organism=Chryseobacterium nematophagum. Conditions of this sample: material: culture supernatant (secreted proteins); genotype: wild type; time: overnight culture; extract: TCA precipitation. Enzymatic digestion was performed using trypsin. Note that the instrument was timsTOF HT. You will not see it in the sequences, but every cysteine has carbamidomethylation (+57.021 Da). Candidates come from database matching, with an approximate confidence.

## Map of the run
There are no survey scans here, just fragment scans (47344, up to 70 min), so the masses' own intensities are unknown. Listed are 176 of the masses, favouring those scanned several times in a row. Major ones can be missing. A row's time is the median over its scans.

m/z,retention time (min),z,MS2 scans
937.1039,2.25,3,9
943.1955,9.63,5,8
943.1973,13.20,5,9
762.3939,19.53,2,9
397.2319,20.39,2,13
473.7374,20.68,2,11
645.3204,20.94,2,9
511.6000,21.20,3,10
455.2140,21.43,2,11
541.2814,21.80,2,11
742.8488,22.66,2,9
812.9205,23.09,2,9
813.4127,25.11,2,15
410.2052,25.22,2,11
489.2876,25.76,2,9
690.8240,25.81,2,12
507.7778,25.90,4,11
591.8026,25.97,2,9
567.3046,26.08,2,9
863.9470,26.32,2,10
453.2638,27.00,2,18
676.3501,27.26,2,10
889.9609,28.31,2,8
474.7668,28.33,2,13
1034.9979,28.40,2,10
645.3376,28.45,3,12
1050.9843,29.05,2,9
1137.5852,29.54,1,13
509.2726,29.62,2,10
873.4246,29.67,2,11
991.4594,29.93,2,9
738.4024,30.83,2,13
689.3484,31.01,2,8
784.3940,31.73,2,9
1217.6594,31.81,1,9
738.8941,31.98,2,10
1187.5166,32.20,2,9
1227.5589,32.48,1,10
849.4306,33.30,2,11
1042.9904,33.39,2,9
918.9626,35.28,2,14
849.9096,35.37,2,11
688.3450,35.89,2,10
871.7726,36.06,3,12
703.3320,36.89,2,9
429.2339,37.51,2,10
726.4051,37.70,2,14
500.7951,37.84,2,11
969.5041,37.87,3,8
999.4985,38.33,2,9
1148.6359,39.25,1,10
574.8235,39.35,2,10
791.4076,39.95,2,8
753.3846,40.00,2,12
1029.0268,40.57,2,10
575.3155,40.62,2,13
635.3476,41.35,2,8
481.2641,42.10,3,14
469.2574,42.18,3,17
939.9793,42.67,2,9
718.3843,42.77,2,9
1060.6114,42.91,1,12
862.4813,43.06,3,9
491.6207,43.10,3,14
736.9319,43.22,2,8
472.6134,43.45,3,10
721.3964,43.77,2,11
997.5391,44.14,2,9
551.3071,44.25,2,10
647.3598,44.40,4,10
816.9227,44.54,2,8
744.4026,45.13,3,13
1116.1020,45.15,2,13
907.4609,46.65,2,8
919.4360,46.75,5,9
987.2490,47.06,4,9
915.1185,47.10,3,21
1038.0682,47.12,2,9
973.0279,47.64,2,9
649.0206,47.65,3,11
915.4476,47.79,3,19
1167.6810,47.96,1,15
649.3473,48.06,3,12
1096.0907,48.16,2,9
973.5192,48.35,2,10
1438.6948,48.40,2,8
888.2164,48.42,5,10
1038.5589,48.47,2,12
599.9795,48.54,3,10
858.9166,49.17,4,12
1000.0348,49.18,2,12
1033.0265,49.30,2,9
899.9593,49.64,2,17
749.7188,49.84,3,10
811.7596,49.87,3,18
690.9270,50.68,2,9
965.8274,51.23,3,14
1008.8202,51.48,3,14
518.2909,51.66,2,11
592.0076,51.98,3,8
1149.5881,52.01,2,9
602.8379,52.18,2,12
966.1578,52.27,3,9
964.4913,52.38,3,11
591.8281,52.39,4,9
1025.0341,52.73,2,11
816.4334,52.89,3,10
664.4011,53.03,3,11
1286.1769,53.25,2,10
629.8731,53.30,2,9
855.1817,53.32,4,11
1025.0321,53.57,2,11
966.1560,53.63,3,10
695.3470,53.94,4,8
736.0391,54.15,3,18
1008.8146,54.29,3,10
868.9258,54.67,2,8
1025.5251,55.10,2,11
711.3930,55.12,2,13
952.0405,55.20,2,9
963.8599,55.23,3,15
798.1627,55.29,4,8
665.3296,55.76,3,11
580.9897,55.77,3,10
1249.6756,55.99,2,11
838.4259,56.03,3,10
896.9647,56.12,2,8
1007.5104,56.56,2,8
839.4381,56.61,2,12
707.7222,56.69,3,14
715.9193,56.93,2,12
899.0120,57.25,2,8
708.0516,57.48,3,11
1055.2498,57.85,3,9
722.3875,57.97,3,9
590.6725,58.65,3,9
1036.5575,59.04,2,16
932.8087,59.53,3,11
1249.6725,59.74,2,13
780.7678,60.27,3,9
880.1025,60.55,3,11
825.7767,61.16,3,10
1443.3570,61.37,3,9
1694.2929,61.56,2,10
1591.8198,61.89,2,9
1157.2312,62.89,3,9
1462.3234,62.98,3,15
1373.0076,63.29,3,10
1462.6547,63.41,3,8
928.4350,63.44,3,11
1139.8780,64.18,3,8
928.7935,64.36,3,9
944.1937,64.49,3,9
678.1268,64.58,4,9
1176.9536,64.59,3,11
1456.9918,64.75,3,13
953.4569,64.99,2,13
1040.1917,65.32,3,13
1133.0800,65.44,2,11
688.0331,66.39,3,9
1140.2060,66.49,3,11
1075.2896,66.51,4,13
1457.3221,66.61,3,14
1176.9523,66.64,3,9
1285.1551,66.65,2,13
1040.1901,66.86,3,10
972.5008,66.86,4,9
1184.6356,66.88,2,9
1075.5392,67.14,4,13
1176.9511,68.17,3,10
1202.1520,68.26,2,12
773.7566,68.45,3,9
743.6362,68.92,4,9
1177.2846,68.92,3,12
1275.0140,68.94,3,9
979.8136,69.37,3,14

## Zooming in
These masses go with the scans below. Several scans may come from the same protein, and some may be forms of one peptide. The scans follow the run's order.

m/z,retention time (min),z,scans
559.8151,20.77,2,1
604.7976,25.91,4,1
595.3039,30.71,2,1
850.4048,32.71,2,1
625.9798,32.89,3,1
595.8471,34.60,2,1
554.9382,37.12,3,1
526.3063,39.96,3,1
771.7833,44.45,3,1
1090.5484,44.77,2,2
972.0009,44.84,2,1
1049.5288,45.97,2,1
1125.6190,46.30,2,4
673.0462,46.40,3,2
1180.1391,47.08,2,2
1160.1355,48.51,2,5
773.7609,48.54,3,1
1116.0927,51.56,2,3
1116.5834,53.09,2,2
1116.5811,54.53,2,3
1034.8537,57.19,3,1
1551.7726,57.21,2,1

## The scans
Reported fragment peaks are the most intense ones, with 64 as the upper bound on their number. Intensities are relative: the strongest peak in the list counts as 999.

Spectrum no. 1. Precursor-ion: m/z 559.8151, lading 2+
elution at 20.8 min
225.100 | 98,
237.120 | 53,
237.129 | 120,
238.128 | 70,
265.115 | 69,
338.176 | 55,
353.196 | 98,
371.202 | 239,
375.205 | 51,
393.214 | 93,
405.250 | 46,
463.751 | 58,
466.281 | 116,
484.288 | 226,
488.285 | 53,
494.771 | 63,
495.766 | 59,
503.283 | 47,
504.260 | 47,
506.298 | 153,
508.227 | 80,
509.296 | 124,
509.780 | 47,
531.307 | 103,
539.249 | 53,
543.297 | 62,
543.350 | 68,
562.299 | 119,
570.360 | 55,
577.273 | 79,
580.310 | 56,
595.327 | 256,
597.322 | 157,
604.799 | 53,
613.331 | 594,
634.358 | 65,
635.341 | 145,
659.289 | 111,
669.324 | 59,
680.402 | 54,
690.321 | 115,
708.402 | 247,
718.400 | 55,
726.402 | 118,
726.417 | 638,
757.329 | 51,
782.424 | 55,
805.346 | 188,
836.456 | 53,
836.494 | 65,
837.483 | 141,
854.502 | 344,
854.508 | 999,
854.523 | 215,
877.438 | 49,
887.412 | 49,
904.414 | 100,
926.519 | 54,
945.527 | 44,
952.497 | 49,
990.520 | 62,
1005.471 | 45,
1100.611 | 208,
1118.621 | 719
Proposed peptide: TYKIEISHK
Confidence: firm
Could also be: none
Protein: T9SS C-terminal target domain-containing protein (D1632_13500, A0A3M7L785)
Marked peaks: 371.202 (y3); 484.288 (y4); 613.331 (y5); 726.417 (y6); 854.508 (y7); 509.296 (y8²⁺); 393.214 (b3); 506.298 (b4); 635.341 (b5); 353.196 (y3-H2O); 466.281 (y4-H2O); 708.402 (y6-H2O); 836.494 (y7-H2O); 837.483 (y7-NH3); 375.205 (b3-H2O); 488.285 (b4-H2O); 1118.621 (parent); 225.100 (internal SH); 405.250 (internal YKI)

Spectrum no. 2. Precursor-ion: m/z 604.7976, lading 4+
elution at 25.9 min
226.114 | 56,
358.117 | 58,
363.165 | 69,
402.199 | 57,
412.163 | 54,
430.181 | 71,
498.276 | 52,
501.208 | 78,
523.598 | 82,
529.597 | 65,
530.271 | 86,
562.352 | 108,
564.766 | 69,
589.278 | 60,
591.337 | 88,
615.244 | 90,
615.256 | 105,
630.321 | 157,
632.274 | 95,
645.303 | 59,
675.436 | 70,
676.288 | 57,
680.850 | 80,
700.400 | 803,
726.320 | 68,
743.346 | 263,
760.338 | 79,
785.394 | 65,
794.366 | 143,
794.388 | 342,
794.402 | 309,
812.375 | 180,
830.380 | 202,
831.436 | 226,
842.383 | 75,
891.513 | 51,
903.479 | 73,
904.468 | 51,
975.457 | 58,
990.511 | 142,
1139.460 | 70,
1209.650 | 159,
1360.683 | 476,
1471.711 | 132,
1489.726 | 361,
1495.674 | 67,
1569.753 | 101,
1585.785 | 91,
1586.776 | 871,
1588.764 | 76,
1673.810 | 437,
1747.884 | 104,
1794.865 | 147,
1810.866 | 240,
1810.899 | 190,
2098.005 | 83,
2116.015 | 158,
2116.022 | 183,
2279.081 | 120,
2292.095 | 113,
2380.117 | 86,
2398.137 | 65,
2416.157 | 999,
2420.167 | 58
Proposed peptide: HYEANKSPETLQEIENDRSR
Confidence: firm
Could also be: none
Protein: T9SS C-terminal target domain-containing protein (D1632_13500, A0A3M7L785)
Marked peaks: 630.321 (y10²⁺); 1360.683 (y11); 680.850 (y11²⁺); 1489.726 (y12); 1586.776 (y13); 529.597 (y13³⁺); 1673.810 (y14); 2116.022 (y18); 2279.081 (y19); 501.208 (b4); 615.256 (b5); 743.346 (b6); 830.380 (b7); 1471.711 (y12-H2O); 1569.753 (y13-NH3); 2098.005 (y18-H2O); 412.163 (b3-H2O); 726.320 (b6-NH3); 812.375 (b7-H2O); 2416.157 (parent)

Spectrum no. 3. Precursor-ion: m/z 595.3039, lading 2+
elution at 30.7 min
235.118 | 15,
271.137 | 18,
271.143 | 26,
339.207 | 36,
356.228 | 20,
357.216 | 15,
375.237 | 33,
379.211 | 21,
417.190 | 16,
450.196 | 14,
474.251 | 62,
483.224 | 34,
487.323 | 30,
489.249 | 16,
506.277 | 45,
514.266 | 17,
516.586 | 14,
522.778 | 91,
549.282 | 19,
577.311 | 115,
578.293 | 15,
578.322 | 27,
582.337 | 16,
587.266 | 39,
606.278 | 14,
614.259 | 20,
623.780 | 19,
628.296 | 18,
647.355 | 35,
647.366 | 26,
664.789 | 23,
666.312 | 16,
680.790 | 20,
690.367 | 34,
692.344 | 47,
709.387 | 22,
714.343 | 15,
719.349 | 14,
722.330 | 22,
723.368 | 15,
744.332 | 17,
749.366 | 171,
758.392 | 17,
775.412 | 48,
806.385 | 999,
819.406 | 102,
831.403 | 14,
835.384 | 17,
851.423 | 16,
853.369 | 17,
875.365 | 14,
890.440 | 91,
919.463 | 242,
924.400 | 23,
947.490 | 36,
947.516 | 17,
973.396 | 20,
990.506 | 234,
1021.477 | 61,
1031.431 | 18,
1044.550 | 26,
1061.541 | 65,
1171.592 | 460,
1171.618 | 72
Proposed peptide: QAALGGDAMSIR
Confidence: firm
Could also be: none
Protein: Penicillin-binding protein (D1632_10505, A0A3M7LD58)
Marked peaks: 375.237 (y3); 506.277 (y4); 577.311 (y5); 692.344 (y6); 749.366 (y7); 806.385 (y8); 919.463 (y9); 990.506 (y10); 1061.541 (y11); 271.143 (b3); 489.249 (y4-NH3); 666.312 (b8-H2O)

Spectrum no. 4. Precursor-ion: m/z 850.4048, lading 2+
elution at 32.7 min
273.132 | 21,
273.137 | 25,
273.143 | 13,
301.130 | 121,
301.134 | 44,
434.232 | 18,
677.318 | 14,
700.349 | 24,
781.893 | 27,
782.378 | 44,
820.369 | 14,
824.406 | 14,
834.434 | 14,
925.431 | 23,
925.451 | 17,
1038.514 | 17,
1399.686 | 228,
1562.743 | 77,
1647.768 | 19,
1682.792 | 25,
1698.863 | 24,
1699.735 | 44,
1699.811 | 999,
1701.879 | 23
Proposed peptide: HYPYTITFQDGTTR
Confidence: firm
Could also be: none
Protein: T9SS C-terminal target domain-containing protein (D1632_13500, A0A3M7L785)
Marked peaks: 434.232 (y4); 677.318 (y6); 824.406 (y7); 925.431 (y8); 1038.514 (y9); 1399.686 (y12); 700.349 (y12²⁺); 1562.743 (y13); 781.893 (y13²⁺); 301.130 (b2); 273.137 (a2); 1699.811 (parent)

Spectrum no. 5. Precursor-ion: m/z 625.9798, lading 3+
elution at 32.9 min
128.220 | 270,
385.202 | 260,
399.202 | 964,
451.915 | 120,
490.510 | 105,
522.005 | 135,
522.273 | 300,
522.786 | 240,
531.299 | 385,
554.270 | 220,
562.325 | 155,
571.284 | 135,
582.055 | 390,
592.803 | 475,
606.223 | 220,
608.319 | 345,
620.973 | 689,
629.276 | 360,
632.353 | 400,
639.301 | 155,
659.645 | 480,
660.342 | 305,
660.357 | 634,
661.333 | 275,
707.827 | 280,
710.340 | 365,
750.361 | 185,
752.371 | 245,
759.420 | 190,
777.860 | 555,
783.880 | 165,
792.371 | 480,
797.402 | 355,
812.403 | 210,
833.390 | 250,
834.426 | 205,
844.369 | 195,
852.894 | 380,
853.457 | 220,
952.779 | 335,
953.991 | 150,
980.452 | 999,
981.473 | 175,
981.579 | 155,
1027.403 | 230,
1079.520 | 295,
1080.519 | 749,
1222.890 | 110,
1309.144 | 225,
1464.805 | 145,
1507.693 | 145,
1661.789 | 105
Proposed peptide: GRVFAEHVFFDNAPNR
Confidence: good
Could also be: none
Protein: T9SS C-terminal target domain-containing protein (D1632_13500, A0A3M7L785)
Marked peaks: 571.284 (y5); 833.390 (y7); 980.452 (y8); 1079.520 (y9); 531.299 (b5); 660.342 (b6); 797.402 (b7); 399.202 (b7²⁺); 522.273 (b9²⁺); 710.340 (b12²⁺); 554.270 (y5-NH3)

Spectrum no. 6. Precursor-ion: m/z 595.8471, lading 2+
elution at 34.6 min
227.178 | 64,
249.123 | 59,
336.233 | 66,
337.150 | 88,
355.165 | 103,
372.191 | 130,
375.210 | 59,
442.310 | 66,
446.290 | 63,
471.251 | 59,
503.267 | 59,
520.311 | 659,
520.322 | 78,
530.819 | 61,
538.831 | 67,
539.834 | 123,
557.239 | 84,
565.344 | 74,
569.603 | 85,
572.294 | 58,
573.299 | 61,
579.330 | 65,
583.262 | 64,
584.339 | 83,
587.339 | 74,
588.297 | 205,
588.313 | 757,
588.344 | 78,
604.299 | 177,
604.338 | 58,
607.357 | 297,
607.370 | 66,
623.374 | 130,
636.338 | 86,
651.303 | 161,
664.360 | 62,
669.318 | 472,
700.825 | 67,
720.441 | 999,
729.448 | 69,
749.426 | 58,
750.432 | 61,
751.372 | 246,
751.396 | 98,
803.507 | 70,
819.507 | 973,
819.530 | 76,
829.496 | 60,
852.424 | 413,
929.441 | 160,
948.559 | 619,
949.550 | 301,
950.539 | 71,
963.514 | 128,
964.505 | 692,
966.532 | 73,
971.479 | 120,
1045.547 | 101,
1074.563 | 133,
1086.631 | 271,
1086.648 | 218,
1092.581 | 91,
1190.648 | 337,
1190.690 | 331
Proposed peptide: NKEVLSVVFR
Confidence: firm
Could also be: none
Protein: Penicillin-binding protein (D1632_10505, A0A3M7LD58)
Marked peaks: 520.322 (y4); 607.357 (y5); 720.441 (y6); 819.507 (y7); 948.559 (y8); 538.831 (y9²⁺); 372.191 (b3); 471.251 (b4); 584.339 (b5); 355.165 (b3-NH3); 587.339 (parent-NH3²⁺); 1190.690 (parent)

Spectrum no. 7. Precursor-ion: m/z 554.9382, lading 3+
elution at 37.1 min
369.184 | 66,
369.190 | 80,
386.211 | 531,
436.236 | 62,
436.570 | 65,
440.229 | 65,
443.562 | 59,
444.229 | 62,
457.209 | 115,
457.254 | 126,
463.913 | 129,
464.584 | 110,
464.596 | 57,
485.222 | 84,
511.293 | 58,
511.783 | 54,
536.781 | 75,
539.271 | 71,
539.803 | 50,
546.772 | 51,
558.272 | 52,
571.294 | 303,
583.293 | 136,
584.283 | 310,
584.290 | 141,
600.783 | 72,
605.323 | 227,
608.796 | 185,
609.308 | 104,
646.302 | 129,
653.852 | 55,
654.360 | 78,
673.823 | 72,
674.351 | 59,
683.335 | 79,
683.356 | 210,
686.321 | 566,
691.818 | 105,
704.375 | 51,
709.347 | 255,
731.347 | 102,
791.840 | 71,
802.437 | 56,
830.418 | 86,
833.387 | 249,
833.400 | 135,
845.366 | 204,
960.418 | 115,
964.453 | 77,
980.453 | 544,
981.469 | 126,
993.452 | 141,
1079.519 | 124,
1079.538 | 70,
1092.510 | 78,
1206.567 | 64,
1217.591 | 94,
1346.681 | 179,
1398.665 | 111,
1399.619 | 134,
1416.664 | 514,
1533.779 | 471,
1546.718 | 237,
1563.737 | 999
Relative to scan 5, this peptide measures about 213.12 Da lighter. Shared peaks include that scan's y5, y7, y8 and y9. Moved by the same mass: scan 5's b7 to 584.283 (b5 here).
Proposed peptide: VFAEHVFFDNAPNR
Confidence: firm
Could also be: none
Protein: T9SS C-terminal target domain-containing protein (D1632_13500, A0A3M7L785)
Marked peaks: 386.211 (y3); 457.254 (y4); 571.294 (y5); 686.321 (y6); 833.387 (y7); 980.453 (y8); 1079.519 (y9); 608.796 (y10²⁺); 1416.664 (y12); 1563.737 (y13); 584.283 (b5); 683.356 (b6); 830.418 (b7); 1092.510 (b9); 546.772 (b9²⁺); 1206.567 (b10); 369.190 (y3-NH3); 440.229 (y4-NH3); 1398.665 (y12-H2O); 1399.619 (y12-NH3); 1546.718 (y13-NH3)

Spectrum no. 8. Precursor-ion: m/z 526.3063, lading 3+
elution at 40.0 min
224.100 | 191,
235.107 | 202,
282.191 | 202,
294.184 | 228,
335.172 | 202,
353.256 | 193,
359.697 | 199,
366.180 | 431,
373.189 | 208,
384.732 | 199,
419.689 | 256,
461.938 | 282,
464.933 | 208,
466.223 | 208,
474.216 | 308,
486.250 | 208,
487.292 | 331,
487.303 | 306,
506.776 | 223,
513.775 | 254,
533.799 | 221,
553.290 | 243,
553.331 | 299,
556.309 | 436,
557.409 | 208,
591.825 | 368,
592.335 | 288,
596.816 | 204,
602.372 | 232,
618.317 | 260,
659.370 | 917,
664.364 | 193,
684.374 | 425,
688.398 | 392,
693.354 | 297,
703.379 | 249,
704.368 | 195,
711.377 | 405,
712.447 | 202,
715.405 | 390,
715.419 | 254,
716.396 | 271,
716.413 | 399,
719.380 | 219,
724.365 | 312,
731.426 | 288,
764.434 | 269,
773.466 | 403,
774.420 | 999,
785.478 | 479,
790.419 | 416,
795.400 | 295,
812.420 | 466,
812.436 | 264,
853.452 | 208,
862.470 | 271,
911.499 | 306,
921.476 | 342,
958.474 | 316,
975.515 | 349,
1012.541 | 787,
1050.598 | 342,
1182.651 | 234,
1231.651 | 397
Proposed peptide: AIPLAVTVTAHDLQK
Confidence: good
Could also be: none
Protein: Penicillin-binding protein (D1632_10505, A0A3M7LD58)
Marked peaks: 711.377 (y6); 812.420 (y7); 911.499 (y8); 1012.541 (y9); 506.776 (y9²⁺); 556.309 (y10²⁺); 1182.651 (y11); 591.825 (y11²⁺); 464.933 (y13³⁺); 486.250 (y4-NH3); 795.400 (y7-NH3)

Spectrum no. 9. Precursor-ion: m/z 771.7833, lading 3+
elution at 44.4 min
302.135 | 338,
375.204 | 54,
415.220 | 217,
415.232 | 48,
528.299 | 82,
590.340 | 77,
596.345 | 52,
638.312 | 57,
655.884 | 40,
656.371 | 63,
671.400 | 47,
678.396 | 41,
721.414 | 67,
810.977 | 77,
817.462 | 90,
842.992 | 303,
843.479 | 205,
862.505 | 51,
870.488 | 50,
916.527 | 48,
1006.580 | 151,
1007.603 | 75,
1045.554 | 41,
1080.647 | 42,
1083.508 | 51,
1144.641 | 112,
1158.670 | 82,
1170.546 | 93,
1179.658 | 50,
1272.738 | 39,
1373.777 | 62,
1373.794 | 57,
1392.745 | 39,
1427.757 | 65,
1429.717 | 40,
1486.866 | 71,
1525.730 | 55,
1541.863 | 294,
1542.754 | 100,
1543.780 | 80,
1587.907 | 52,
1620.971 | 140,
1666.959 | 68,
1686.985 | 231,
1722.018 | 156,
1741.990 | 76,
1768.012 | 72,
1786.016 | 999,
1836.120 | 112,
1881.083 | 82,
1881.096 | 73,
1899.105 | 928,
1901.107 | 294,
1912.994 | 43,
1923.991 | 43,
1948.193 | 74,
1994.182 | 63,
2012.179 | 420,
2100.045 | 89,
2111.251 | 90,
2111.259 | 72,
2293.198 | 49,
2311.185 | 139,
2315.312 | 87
Proposed peptide: SDVIITPTITKDIVNIM(+15.99)KAPK
Confidence: firm
Could also be: none
Protein: T9SS C-terminal target domain-containing protein (D1632_13500, A0A3M7L785)
Marked peaks: 590.340 (y5); 817.462 (y7); 916.527 (y8); 1144.641 (y10); 1272.738 (y11); 1373.777 (y12); 1486.866 (y13); 1587.907 (y14); 842.992 (y15²⁺); 1786.016 (y16); 1899.105 (y17); 2012.179 (y18); 1006.580 (y18²⁺); 671.400 (y18³⁺); 2111.251 (y19); 302.135 (b3); 415.220 (b4); 528.299 (b5); 862.505 (b16²⁺); 1080.647 (y10-CH4SO); 678.396 (y12-H2O²⁺); 1620.971 (y15-CH4SO); 1666.959 (y15-H2O); 1722.018 (y16-CH4SO); 1768.012 (y16-H2O); 1881.083 (y17-H2O); 1948.193 (y18-CH4SO); 1994.182 (y18-H2O)

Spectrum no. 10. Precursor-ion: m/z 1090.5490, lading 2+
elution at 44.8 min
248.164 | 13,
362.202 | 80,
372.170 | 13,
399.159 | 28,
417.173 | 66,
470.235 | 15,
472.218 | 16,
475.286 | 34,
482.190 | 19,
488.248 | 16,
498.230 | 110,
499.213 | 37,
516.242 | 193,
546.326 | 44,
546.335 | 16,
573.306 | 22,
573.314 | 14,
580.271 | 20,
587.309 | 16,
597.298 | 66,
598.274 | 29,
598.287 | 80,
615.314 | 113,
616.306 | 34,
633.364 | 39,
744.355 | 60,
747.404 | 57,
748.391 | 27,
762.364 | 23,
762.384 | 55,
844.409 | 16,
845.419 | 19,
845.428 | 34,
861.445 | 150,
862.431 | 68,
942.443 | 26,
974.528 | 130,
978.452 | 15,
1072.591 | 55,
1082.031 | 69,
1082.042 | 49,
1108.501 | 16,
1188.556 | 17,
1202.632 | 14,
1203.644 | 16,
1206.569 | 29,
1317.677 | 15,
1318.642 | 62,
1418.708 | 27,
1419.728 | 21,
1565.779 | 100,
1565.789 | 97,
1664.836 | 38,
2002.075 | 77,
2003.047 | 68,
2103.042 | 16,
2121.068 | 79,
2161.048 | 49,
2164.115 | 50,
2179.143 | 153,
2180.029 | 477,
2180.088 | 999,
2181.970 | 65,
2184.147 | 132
Proposed peptide: SNNTVVFTDEVLNNSAINTK
Confidence: firm
Could also be: none
Protein: T9SS C-terminal target domain-containing protein (D1632_13500, A0A3M7L785)
Marked peaks: 248.164 (y2); 362.202 (y3); 475.286 (y4); 546.326 (y5); 633.364 (y6); 747.404 (y7); 861.445 (y8); 974.528 (y9); 1202.632 (y11); 1317.677 (y12); 1418.708 (y13); 1565.779 (y14); 1664.836 (y15); 417.173 (b4); 516.242 (b5); 615.314 (b6); 762.384 (b7); 978.452 (b9); 1206.569 (b11); 844.409 (y8-NH3); 399.159 (b4-H2O); 498.230 (b5-H2O); 499.213 (b5-NH3); 597.298 (b6-H2O); 598.287 (b6-NH3); 744.355 (b7-H2O); 845.419 (b8-H2O); 1188.556 (b11-H2O); 488.248 (a5); 1082.031 (parent-NH3²⁺); 2180.088 (parent); 1203.644 (y11 13C)

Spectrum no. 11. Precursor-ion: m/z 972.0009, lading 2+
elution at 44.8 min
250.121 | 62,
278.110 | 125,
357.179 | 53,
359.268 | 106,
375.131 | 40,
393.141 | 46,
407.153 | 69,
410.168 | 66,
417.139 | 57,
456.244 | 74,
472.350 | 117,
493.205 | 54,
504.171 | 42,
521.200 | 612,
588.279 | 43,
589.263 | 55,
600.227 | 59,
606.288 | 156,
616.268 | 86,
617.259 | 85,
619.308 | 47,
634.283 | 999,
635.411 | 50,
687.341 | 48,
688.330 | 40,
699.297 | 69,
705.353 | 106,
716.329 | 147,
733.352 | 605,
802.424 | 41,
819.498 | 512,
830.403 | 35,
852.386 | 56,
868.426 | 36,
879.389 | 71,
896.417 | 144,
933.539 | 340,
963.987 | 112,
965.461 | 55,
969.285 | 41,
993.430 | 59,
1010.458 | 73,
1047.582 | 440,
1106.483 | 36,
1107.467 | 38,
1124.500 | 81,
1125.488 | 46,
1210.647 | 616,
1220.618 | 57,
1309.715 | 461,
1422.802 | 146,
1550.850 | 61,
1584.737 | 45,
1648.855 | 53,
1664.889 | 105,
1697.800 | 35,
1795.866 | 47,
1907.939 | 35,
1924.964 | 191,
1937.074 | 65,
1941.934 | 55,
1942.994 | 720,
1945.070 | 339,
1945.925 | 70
Proposed peptide: NYDQIVYNNPSYIIVK
Confidence: firm
Could also be: none
Protein: T9SS C-terminal target domain-containing protein (D1632_13500, A0A3M7L785)
Marked peaks: 359.268 (y3); 472.350 (y4); 635.411 (y5); 819.498 (y7); 933.539 (y8); 1047.582 (y9); 1210.647 (y10); 1309.715 (y11); 1422.802 (y12); 1550.850 (y13); 278.110 (b2); 393.141 (b3); 521.200 (b4); 634.283 (b5); 733.352 (b6); 896.417 (b7); 1010.458 (b8); 1124.500 (b9); 1584.737 (b13); 1697.800 (b14); 1648.855 (y14-NH3); 375.131 (b3-H2O); 504.171 (b4-NH3); 616.268 (b5-H2O); 617.259 (b5-NH3); 716.329 (b6-NH3); 879.389 (b7-NH3); 993.430 (b8-NH3); 1106.483 (b9-H2O); 1107.467 (b9-NH3); 250.121 (a2); 493.205 (a4); 606.288 (a5); 705.353 (a6); 868.426 (a7); 1942.994 (parent); 357.179 (internal DQI); 407.153 (internal YDQ); 456.244 (internal DQIV)

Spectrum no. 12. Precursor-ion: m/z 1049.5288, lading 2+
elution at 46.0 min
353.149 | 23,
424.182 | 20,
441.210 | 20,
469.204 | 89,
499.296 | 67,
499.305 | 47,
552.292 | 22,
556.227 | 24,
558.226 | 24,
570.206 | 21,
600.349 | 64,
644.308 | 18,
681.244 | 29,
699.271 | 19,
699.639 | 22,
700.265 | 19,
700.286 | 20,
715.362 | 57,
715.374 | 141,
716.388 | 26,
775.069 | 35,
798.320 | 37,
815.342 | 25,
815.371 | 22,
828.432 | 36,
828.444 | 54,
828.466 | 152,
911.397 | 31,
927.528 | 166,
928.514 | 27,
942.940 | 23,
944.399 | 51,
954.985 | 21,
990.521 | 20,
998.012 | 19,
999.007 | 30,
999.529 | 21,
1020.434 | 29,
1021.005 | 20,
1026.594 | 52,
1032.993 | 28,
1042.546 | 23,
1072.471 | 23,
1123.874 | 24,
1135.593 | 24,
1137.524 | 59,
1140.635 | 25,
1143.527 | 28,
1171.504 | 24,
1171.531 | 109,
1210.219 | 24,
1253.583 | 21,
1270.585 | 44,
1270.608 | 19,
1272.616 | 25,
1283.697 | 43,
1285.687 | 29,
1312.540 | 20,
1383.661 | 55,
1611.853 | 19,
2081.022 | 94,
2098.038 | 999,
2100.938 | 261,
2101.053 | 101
Proposed peptide: GDNTVDNVEQVVIDTPVAGR
Confidence: firm
Could also be: none
Protein: T9SS C-terminal target domain-containing protein (D1632_13500, A0A3M7L785)
Marked peaks: 499.296 (y5); 600.349 (y6); 715.374 (y7); 828.466 (y8); 927.528 (y9); 1026.594 (y10); 1283.697 (y12); 1611.853 (y15); 1021.005 (y19²⁺); 815.342 (b8); 944.399 (b9); 1072.471 (b10); 1171.531 (b11); 1270.585 (b12); 1383.661 (b13); 954.985 (y18-NH3²⁺); 469.204 (b5-H2O); 699.271 (b7-NH3); 798.320 (b8-NH3); 1253.583 (b12-NH3); 1143.527 (a11); 2098.038 (parent)

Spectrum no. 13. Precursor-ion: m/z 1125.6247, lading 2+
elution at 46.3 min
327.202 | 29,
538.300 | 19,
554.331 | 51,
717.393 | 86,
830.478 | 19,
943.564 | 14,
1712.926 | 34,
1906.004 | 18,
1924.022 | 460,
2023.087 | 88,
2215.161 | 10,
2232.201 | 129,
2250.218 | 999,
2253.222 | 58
Proposed peptide: QVVPNPTNQTDILIYPNPVK
Confidence: good
Could also be: none
Protein: T9SS C-terminal target domain-containing protein (D1632_17425, A0A3M7L956)
Marked peaks: 554.331 (y5); 717.393 (y6); 830.478 (y7); 943.564 (y8); 1712.926 (y15); 1924.022 (y17); 2023.087 (y18); 327.202 (b3); 538.300 (b5); 1906.004 (y17-H2O); 2250.218 (parent)

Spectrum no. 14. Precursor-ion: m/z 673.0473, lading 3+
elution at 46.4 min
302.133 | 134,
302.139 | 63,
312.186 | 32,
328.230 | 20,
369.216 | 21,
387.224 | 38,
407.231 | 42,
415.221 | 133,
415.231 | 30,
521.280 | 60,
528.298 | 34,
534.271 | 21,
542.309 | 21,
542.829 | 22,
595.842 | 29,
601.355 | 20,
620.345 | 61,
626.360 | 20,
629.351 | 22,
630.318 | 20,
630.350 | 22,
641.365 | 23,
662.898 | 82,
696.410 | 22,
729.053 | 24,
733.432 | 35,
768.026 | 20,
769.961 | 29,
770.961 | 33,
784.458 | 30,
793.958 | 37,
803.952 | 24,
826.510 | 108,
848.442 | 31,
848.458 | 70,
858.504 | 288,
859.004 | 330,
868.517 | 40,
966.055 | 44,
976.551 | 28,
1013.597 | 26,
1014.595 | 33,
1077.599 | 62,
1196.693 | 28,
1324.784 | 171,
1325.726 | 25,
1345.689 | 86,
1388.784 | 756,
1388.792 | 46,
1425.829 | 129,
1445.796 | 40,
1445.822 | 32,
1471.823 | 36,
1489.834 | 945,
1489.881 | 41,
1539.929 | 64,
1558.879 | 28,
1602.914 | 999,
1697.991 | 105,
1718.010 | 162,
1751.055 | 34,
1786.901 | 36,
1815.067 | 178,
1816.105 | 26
Relative to scan 9, this peptide measures about 296.21 Da lighter. The peaks in common include scan 9's b3, b4 and b5. Moved by the same mass: scan 9's y11 to 976.551 (y8 here), y16 to 1489.834 (y13 here), y17 to 1602.914 (y14 here), y19 to 1815.067 (y16 here).
Proposed peptide: SDVIITPTITKDIVNIM(+15.99)K
Confidence: firm
Could also be: none
Protein: T9SS C-terminal target domain-containing protein (D1632_13500, A0A3M7L785)
Marked peaks: 407.231 (y3); 521.280 (y4); 620.345 (y5); 733.432 (y6); 848.458 (y7); 976.551 (y8); 1077.599 (y9); 595.842 (y10²⁺); 1388.784 (y12); 1489.834 (y13); 1602.914 (y14); 858.504 (y15²⁺); 1815.067 (y16); 302.133 (b3); 415.221 (b4); 528.298 (b5); 629.351 (b6); 784.458 (y7-CH4SO); 1013.597 (y9-CH4SO); 1324.784 (y12-CH4SO); 1425.829 (y13-CH4SO); 1471.823 (y13-H2O); 1697.991 (y15-H2O); 826.510 (y15-CH4SO²⁺); 387.224 (a4); 601.355 (a6); 859.004 (y15²⁺ 13C)

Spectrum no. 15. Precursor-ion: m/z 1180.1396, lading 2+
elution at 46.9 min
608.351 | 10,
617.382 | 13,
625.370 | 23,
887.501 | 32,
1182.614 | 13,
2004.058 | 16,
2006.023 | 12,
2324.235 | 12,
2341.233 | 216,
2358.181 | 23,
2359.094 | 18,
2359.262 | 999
Proposed peptide: QLINGVYVIDIEDNGVSVQRK
Confidence: tentative
Could also be: none
Protein: T9SS C-terminal target domain-containing protein (D1632_17425, A0A3M7L956), if the peptide is right
Marked peaks: 617.382 (y5); 625.370 (b6); 887.501 (b8); 608.351 (b6-NH3); 2359.262 (parent)

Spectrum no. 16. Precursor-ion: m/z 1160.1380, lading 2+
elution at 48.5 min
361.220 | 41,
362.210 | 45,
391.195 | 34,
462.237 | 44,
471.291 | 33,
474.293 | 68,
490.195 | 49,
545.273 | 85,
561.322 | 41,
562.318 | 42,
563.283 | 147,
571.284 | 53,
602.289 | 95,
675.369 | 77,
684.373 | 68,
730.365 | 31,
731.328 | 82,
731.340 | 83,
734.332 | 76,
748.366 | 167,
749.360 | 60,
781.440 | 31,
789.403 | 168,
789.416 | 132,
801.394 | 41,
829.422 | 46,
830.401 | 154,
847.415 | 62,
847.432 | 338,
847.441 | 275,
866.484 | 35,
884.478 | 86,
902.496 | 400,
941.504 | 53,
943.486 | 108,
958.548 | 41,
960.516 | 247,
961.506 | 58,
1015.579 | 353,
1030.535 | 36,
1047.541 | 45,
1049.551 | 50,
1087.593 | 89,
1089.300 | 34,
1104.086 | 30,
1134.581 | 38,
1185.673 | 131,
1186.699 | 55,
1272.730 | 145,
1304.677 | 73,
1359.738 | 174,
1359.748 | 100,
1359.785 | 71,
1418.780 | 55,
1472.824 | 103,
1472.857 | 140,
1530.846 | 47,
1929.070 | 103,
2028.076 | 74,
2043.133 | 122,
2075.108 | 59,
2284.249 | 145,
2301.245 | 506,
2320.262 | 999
Proposed peptide: IYNATGQVISSGIILNNSIDVK
Confidence: firm
Could also be: none
Protein: T9SS C-terminal target domain-containing protein (D1632_17425, A0A3M7L956)
Marked peaks: 474.293 (y4); 561.322 (y5); 675.369 (y6); 789.416 (y7); 902.496 (y8); 1015.579 (y9); 1185.673 (y11); 1272.730 (y12); 1359.748 (y13); 1472.824 (y14); 1929.070 (y19); 2043.133 (y20); 391.195 (b3); 462.237 (b4); 563.283 (b5); 748.366 (b7); 847.432 (b8); 960.516 (b9); 1047.541 (b10); 1134.581 (b11); 1304.677 (b13); 1530.846 (b15); 884.478 (y8-H2O); 545.273 (b5-H2O); 602.289 (b6-H2O); 730.365 (b7-H2O); 731.340 (b7-NH3); 829.422 (b8-H2O); 830.401 (b8-NH3); 943.486 (b9-NH3); 1030.535 (b10-NH3)

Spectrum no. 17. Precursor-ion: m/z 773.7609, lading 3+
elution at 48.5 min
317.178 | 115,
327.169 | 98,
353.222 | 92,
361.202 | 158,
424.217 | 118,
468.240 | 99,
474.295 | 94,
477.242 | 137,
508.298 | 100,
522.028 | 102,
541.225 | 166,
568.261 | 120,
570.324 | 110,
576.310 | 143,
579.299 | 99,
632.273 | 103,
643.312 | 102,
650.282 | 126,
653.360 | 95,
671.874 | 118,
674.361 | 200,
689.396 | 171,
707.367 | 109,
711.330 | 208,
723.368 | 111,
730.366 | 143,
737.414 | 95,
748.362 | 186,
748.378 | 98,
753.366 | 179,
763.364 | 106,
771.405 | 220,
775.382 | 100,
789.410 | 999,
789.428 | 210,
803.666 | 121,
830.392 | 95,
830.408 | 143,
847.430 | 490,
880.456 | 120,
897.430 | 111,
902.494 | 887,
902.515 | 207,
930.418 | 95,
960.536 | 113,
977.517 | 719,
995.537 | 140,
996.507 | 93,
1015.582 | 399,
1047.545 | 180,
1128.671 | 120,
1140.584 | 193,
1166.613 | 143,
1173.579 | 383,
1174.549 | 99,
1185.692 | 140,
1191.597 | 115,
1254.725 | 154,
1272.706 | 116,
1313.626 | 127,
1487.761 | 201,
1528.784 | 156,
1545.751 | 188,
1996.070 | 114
The same neutral mass as scan 16, at another charge and at about the same time. Recurring here: that scan's b8, b10, y4, y7, y8, y9, y11 and y12.
Proposed peptide: IYNATGQVISSGIILNNSIDVK
Confidence: good
Could also be: none
Protein: T9SS C-terminal target domain-containing protein (D1632_17425, A0A3M7L956)
Marked peaks: 361.202 (y3); 474.295 (y4); 789.410 (y7); 902.494 (y8); 1015.582 (y9); 508.298 (y9²⁺); 1128.671 (y10); 1185.692 (y11); 1272.706 (y12); 748.362 (b7); 847.430 (b8); 1047.545 (b10); 1191.597 (b12); 771.405 (y7-H2O); 1254.725 (y12-H2O); 671.874 (y13-NH3²⁺); 730.366 (b7-H2O); 830.408 (b8-NH3); 1173.579 (b12-H2O)

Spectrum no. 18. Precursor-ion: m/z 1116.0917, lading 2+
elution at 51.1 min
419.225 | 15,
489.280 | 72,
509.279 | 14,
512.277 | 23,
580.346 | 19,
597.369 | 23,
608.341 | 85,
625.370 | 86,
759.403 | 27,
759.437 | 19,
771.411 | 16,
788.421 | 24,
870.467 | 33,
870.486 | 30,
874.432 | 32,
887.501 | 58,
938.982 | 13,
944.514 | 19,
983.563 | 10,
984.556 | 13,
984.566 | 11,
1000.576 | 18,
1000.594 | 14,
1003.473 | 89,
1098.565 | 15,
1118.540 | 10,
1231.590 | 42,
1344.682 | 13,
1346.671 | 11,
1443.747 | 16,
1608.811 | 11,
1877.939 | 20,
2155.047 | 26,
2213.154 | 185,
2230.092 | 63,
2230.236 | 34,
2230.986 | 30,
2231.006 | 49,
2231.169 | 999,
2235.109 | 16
Proposed peptide: QLINGVYVIDIEDNGVSVQR
Confidence: good
Could also be: none
Protein: T9SS C-terminal target domain-containing protein (D1632_17425, A0A3M7L956)
Marked peaks: 489.280 (y4); 759.403 (y7); 874.432 (y8); 1003.473 (y9); 1231.590 (y11); 1344.682 (y12); 1443.747 (y13); 938.982 (y17²⁺); 625.370 (b6); 788.421 (b7); 887.501 (b8); 1000.576 (b9); 509.279 (b5-NH3); 608.341 (b6-NH3); 771.411 (b7-NH3); 870.467 (b8-NH3); 983.563 (b9-NH3); 1098.565 (b10-NH3); 597.369 (a6); 2231.169 (parent); 984.566 (b9-NH3 13C)

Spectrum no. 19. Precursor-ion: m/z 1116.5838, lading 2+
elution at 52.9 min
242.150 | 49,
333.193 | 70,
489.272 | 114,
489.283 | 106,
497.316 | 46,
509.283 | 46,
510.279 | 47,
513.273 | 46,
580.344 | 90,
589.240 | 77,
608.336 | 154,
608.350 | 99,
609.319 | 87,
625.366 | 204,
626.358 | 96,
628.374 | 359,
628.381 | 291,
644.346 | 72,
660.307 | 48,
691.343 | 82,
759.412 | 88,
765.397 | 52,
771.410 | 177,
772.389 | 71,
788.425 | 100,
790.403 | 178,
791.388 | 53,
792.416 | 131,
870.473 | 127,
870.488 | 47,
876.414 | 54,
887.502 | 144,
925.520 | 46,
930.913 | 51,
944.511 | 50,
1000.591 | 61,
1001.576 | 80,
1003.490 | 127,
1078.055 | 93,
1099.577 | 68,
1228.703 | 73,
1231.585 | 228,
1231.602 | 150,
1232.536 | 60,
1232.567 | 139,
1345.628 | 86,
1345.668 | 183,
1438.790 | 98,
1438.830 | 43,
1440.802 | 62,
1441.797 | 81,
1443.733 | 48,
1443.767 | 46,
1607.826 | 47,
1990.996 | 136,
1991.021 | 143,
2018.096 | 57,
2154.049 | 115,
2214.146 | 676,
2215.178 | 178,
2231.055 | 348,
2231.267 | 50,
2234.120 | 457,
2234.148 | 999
Against scan 18, the neutral mass is about 0.98 Da heavier. Recurring here: scan 18's y4, y7, y9, y11 and y13. Moved by the same mass: scan 18's b6 to 626.358, b9 to 1001.576.
Proposed peptide: QLIN(+0.98)GVYVIDIEDNGVSVQR
Confidence: fair
Could also be: none
Protein: T9SS C-terminal target domain-containing protein (D1632_17425, A0A3M7L956), if the peptide is right
Marked peaks: 489.283 (y4); 759.412 (y7); 1003.490 (y9); 1231.585 (y11); 1443.733 (y13); 1990.996 (y18); 242.150 (b2); 626.358 (b6); 1001.576 (b9); 608.336 (b6-H2O); 609.319 (b6-NH3); 771.410 (b7-H2O); 772.389 (b7-NH3); 870.473 (b8-H2O); 1099.577 (b10-NH3)

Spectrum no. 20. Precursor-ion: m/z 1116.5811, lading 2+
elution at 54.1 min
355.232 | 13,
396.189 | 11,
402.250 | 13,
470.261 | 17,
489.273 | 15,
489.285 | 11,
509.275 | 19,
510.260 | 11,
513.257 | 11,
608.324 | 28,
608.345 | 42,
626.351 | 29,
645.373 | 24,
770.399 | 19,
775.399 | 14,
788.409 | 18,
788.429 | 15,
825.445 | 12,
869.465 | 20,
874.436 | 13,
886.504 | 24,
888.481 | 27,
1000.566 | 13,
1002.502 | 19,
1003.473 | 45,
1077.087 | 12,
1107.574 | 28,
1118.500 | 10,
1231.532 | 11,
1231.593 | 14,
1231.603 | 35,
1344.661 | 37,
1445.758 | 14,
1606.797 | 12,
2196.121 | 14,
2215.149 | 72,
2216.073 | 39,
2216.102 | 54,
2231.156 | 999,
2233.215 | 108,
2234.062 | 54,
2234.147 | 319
Compared with scan 18, the neutral mass is about 0.98 Da heavier. The peaks in common include that scan's y4, y8, y9, y11 and y12. Shifted by that mass: scan 18's b6 to 626.351, b8 to 888.481.
Proposed peptide: QLIN(+0.98)GVYVIDIEDNGVSVQR
Confidence: good
Could also be: Q(+0.98)LINGVYVIDIEDNGVSVQR [speculative]
Protein: T9SS C-terminal target domain-containing protein (D1632_17425, A0A3M7L956)
Marked peaks (first sequence): 402.250 (y3); 489.273 (y4); 645.373 (y6); 874.436 (y8); 1003.473 (y9); 1231.593 (y11); 1344.661 (y12); 1606.797 (y14); 355.232 (b3); 470.261 (b4); 626.351 (b6); 888.481 (b8); 509.275 (b5-H2O); 510.260 (b5-NH3); 608.345 (b6-H2O); 1107.574 (parent-H2O²⁺)

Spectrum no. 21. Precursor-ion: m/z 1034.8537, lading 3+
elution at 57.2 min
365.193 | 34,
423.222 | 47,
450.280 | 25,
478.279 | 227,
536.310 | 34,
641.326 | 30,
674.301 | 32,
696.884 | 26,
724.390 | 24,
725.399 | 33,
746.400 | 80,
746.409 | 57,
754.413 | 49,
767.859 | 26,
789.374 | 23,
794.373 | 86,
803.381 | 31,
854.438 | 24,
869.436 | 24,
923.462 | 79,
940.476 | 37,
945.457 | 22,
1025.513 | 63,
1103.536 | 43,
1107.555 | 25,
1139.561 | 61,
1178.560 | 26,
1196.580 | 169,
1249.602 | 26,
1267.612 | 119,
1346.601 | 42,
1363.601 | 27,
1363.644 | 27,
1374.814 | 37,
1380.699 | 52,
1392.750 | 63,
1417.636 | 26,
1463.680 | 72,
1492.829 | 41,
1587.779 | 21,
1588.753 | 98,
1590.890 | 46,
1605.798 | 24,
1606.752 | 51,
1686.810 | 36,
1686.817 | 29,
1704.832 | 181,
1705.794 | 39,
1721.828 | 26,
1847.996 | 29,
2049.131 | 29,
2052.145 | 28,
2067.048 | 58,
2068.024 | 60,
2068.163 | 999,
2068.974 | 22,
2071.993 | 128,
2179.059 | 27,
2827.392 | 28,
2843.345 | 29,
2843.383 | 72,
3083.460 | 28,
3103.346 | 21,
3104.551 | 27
Proposed peptide: GIAPNSTIDAYNFGTTVLAGNTAESTIFEK
Confidence: firm
Could also be: none
Protein: T9SS C-terminal target domain-containing protein (D1632_13500, A0A3M7L785)
Marked peaks: 423.222 (y3); 536.310 (y4); 724.390 (y6); 1025.513 (y9); 1139.561 (y10); 1196.580 (y11); 1267.612 (y12); 1380.699 (y13); 641.326 (b7); 754.413 (b8); 869.436 (b9); 940.476 (b10); 1103.536 (b11); 2179.059 (b22); 2827.392 (b28); 1178.560 (y11-H2O); 1249.602 (y12-H2O); 2843.383 (y27-H2O); 923.462 (b10-NH3); 1606.752 (b16-NH3); 1704.832 (b17-H2O); 1705.794 (b17-NH3)

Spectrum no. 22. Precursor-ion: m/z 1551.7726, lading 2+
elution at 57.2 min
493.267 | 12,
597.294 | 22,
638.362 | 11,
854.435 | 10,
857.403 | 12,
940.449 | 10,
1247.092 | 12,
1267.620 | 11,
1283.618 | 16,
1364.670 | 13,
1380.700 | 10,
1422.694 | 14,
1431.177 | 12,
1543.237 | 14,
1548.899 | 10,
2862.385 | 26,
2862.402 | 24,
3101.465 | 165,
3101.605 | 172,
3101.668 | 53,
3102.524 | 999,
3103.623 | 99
Proposed peptide: GIAPNSTIDAYNFGTTVLAGNTAESTIFEK
Confidence: tentative
Could also be: none
Protein: T9SS C-terminal target domain-containing protein (D1632_13500, A0A3M7L785), if the peptide is right
Marked peaks: 1267.620 (y12); 1380.700 (y13); 1431.177 (y27²⁺); 1364.670 (b13); 1422.694 (y27-NH3²⁺); 1543.237 (parent-NH3²⁺); 3102.524 (parent)

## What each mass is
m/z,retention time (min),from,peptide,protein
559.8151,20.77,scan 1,TYKIEISHK,T9SS C-terminal target domain-containing protein (A0A3M7L785)
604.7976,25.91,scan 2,HYEANKSPETLQEIENDRSR,T9SS C-terminal target domain-containing protein (A0A3M7L785)
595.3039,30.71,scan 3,QAALGGDAMSIR,Penicillin-binding protein (A0A3M7LD58)
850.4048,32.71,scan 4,HYPYTITFQDGTTR,T9SS C-terminal target domain-containing protein (A0A3M7L785)
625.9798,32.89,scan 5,GRVFAEHVFFDNAPNR,T9SS C-terminal target domain-containing protein (A0A3M7L785)
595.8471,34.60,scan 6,NKEVLSVVFR,Penicillin-binding protein (A0A3M7LD58)
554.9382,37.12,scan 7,VFAEHVFFDNAPNR,T9SS C-terminal target domain-containing protein (A0A3M7L785)
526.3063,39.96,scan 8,AIPLAVTVTAHDLQK,Penicillin-binding protein (A0A3M7LD58)
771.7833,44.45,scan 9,SDVIITPTITKDIVNIM(+15.99)KAPK,T9SS C-terminal target domain-containing protein (A0A3M7L785)
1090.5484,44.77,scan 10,SNNTVVFTDEVLNNSAINTK,T9SS C-terminal target domain-containing protein (A0A3M7L785)
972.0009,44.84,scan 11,NYDQIVYNNPSYIIVK,T9SS C-terminal target domain-containing protein (A0A3M7L785)
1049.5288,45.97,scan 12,GDNTVDNVEQVVIDTPVAGR,T9SS C-terminal target domain-containing protein (A0A3M7L785)
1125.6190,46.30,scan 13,QVVPNPTNQTDILIYPNPVK,T9SS C-terminal target domain-containing protein (A0A3M7L956)
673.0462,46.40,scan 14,SDVIITPTITKDIVNIM(+15.99)K,T9SS C-terminal target domain-containing protein (A0A3M7L785)
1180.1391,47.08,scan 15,QLINGVYVIDIEDNGVSVQRK (uncertain),"T9SS C-terminal target domain-containing protein (A0A3M7L956), if the peptide is right"
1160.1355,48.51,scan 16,IYNATGQVISSGIILNNSIDVK,T9SS C-terminal target domain-containing protein (A0A3M7L956)
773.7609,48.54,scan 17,IYNATGQVISSGIILNNSIDVK,T9SS C-terminal target domain-containing protein (A0A3M7L956)
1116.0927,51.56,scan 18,QLINGVYVIDIEDNGVSVQR,T9SS C-terminal target domain-containing protein (A0A3M7L956)
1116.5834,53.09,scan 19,QLIN(+0.98)GVYVIDIEDNGVSVQR (uncertain),"T9SS C-terminal target domain-containing protein (A0A3M7L956), if the peptide is right"
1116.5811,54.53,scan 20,QLIN(+0.98)GVYVIDIEDNGVSVQR (site uncertain),T9SS C-terminal target domain-containing protein (A0A3M7L956)
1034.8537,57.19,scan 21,GIAPNSTIDAYNFGTTVLAGNTAESTIFEK,T9SS C-terminal target domain-containing protein (A0A3M7L785)
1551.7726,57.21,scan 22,GIAPNSTIDAYNFGTTVLAGNTAESTIFEK (uncertain),"T9SS C-terminal target domain-containing protein (A0A3M7L785), if the peptide is right"

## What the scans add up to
- Scans 1, 2, 4, 5, 7, 9, 10, 11, 12, 14 and 21: 11 peptides of T9SS C-terminal target domain-containing protein (D1632_13500, A0A3M7L785). These scans cover residues 46-65, 125-140, 166-179, 185-214, 269-284, 480-499, 572-600 and 635-655 of its 709 residues. Scan 22 may belong here too.
- Scans 3, 6 and 8: 3 peptides of Penicillin-binding protein (D1632_10505, A0A3M7LD58). These scans cover residues 36-47, 175-184 and 214-228 of its 330 residues.
- Scans 13, 16, 17, 18 and 20: 3 peptides of T9SS C-terminal target domain-containing protein (D1632_17425, A0A3M7L956). These scans cover residues 1423-1442 and 1458-1499 of its 1504 residues. Scans 15 and 19 may belong here too.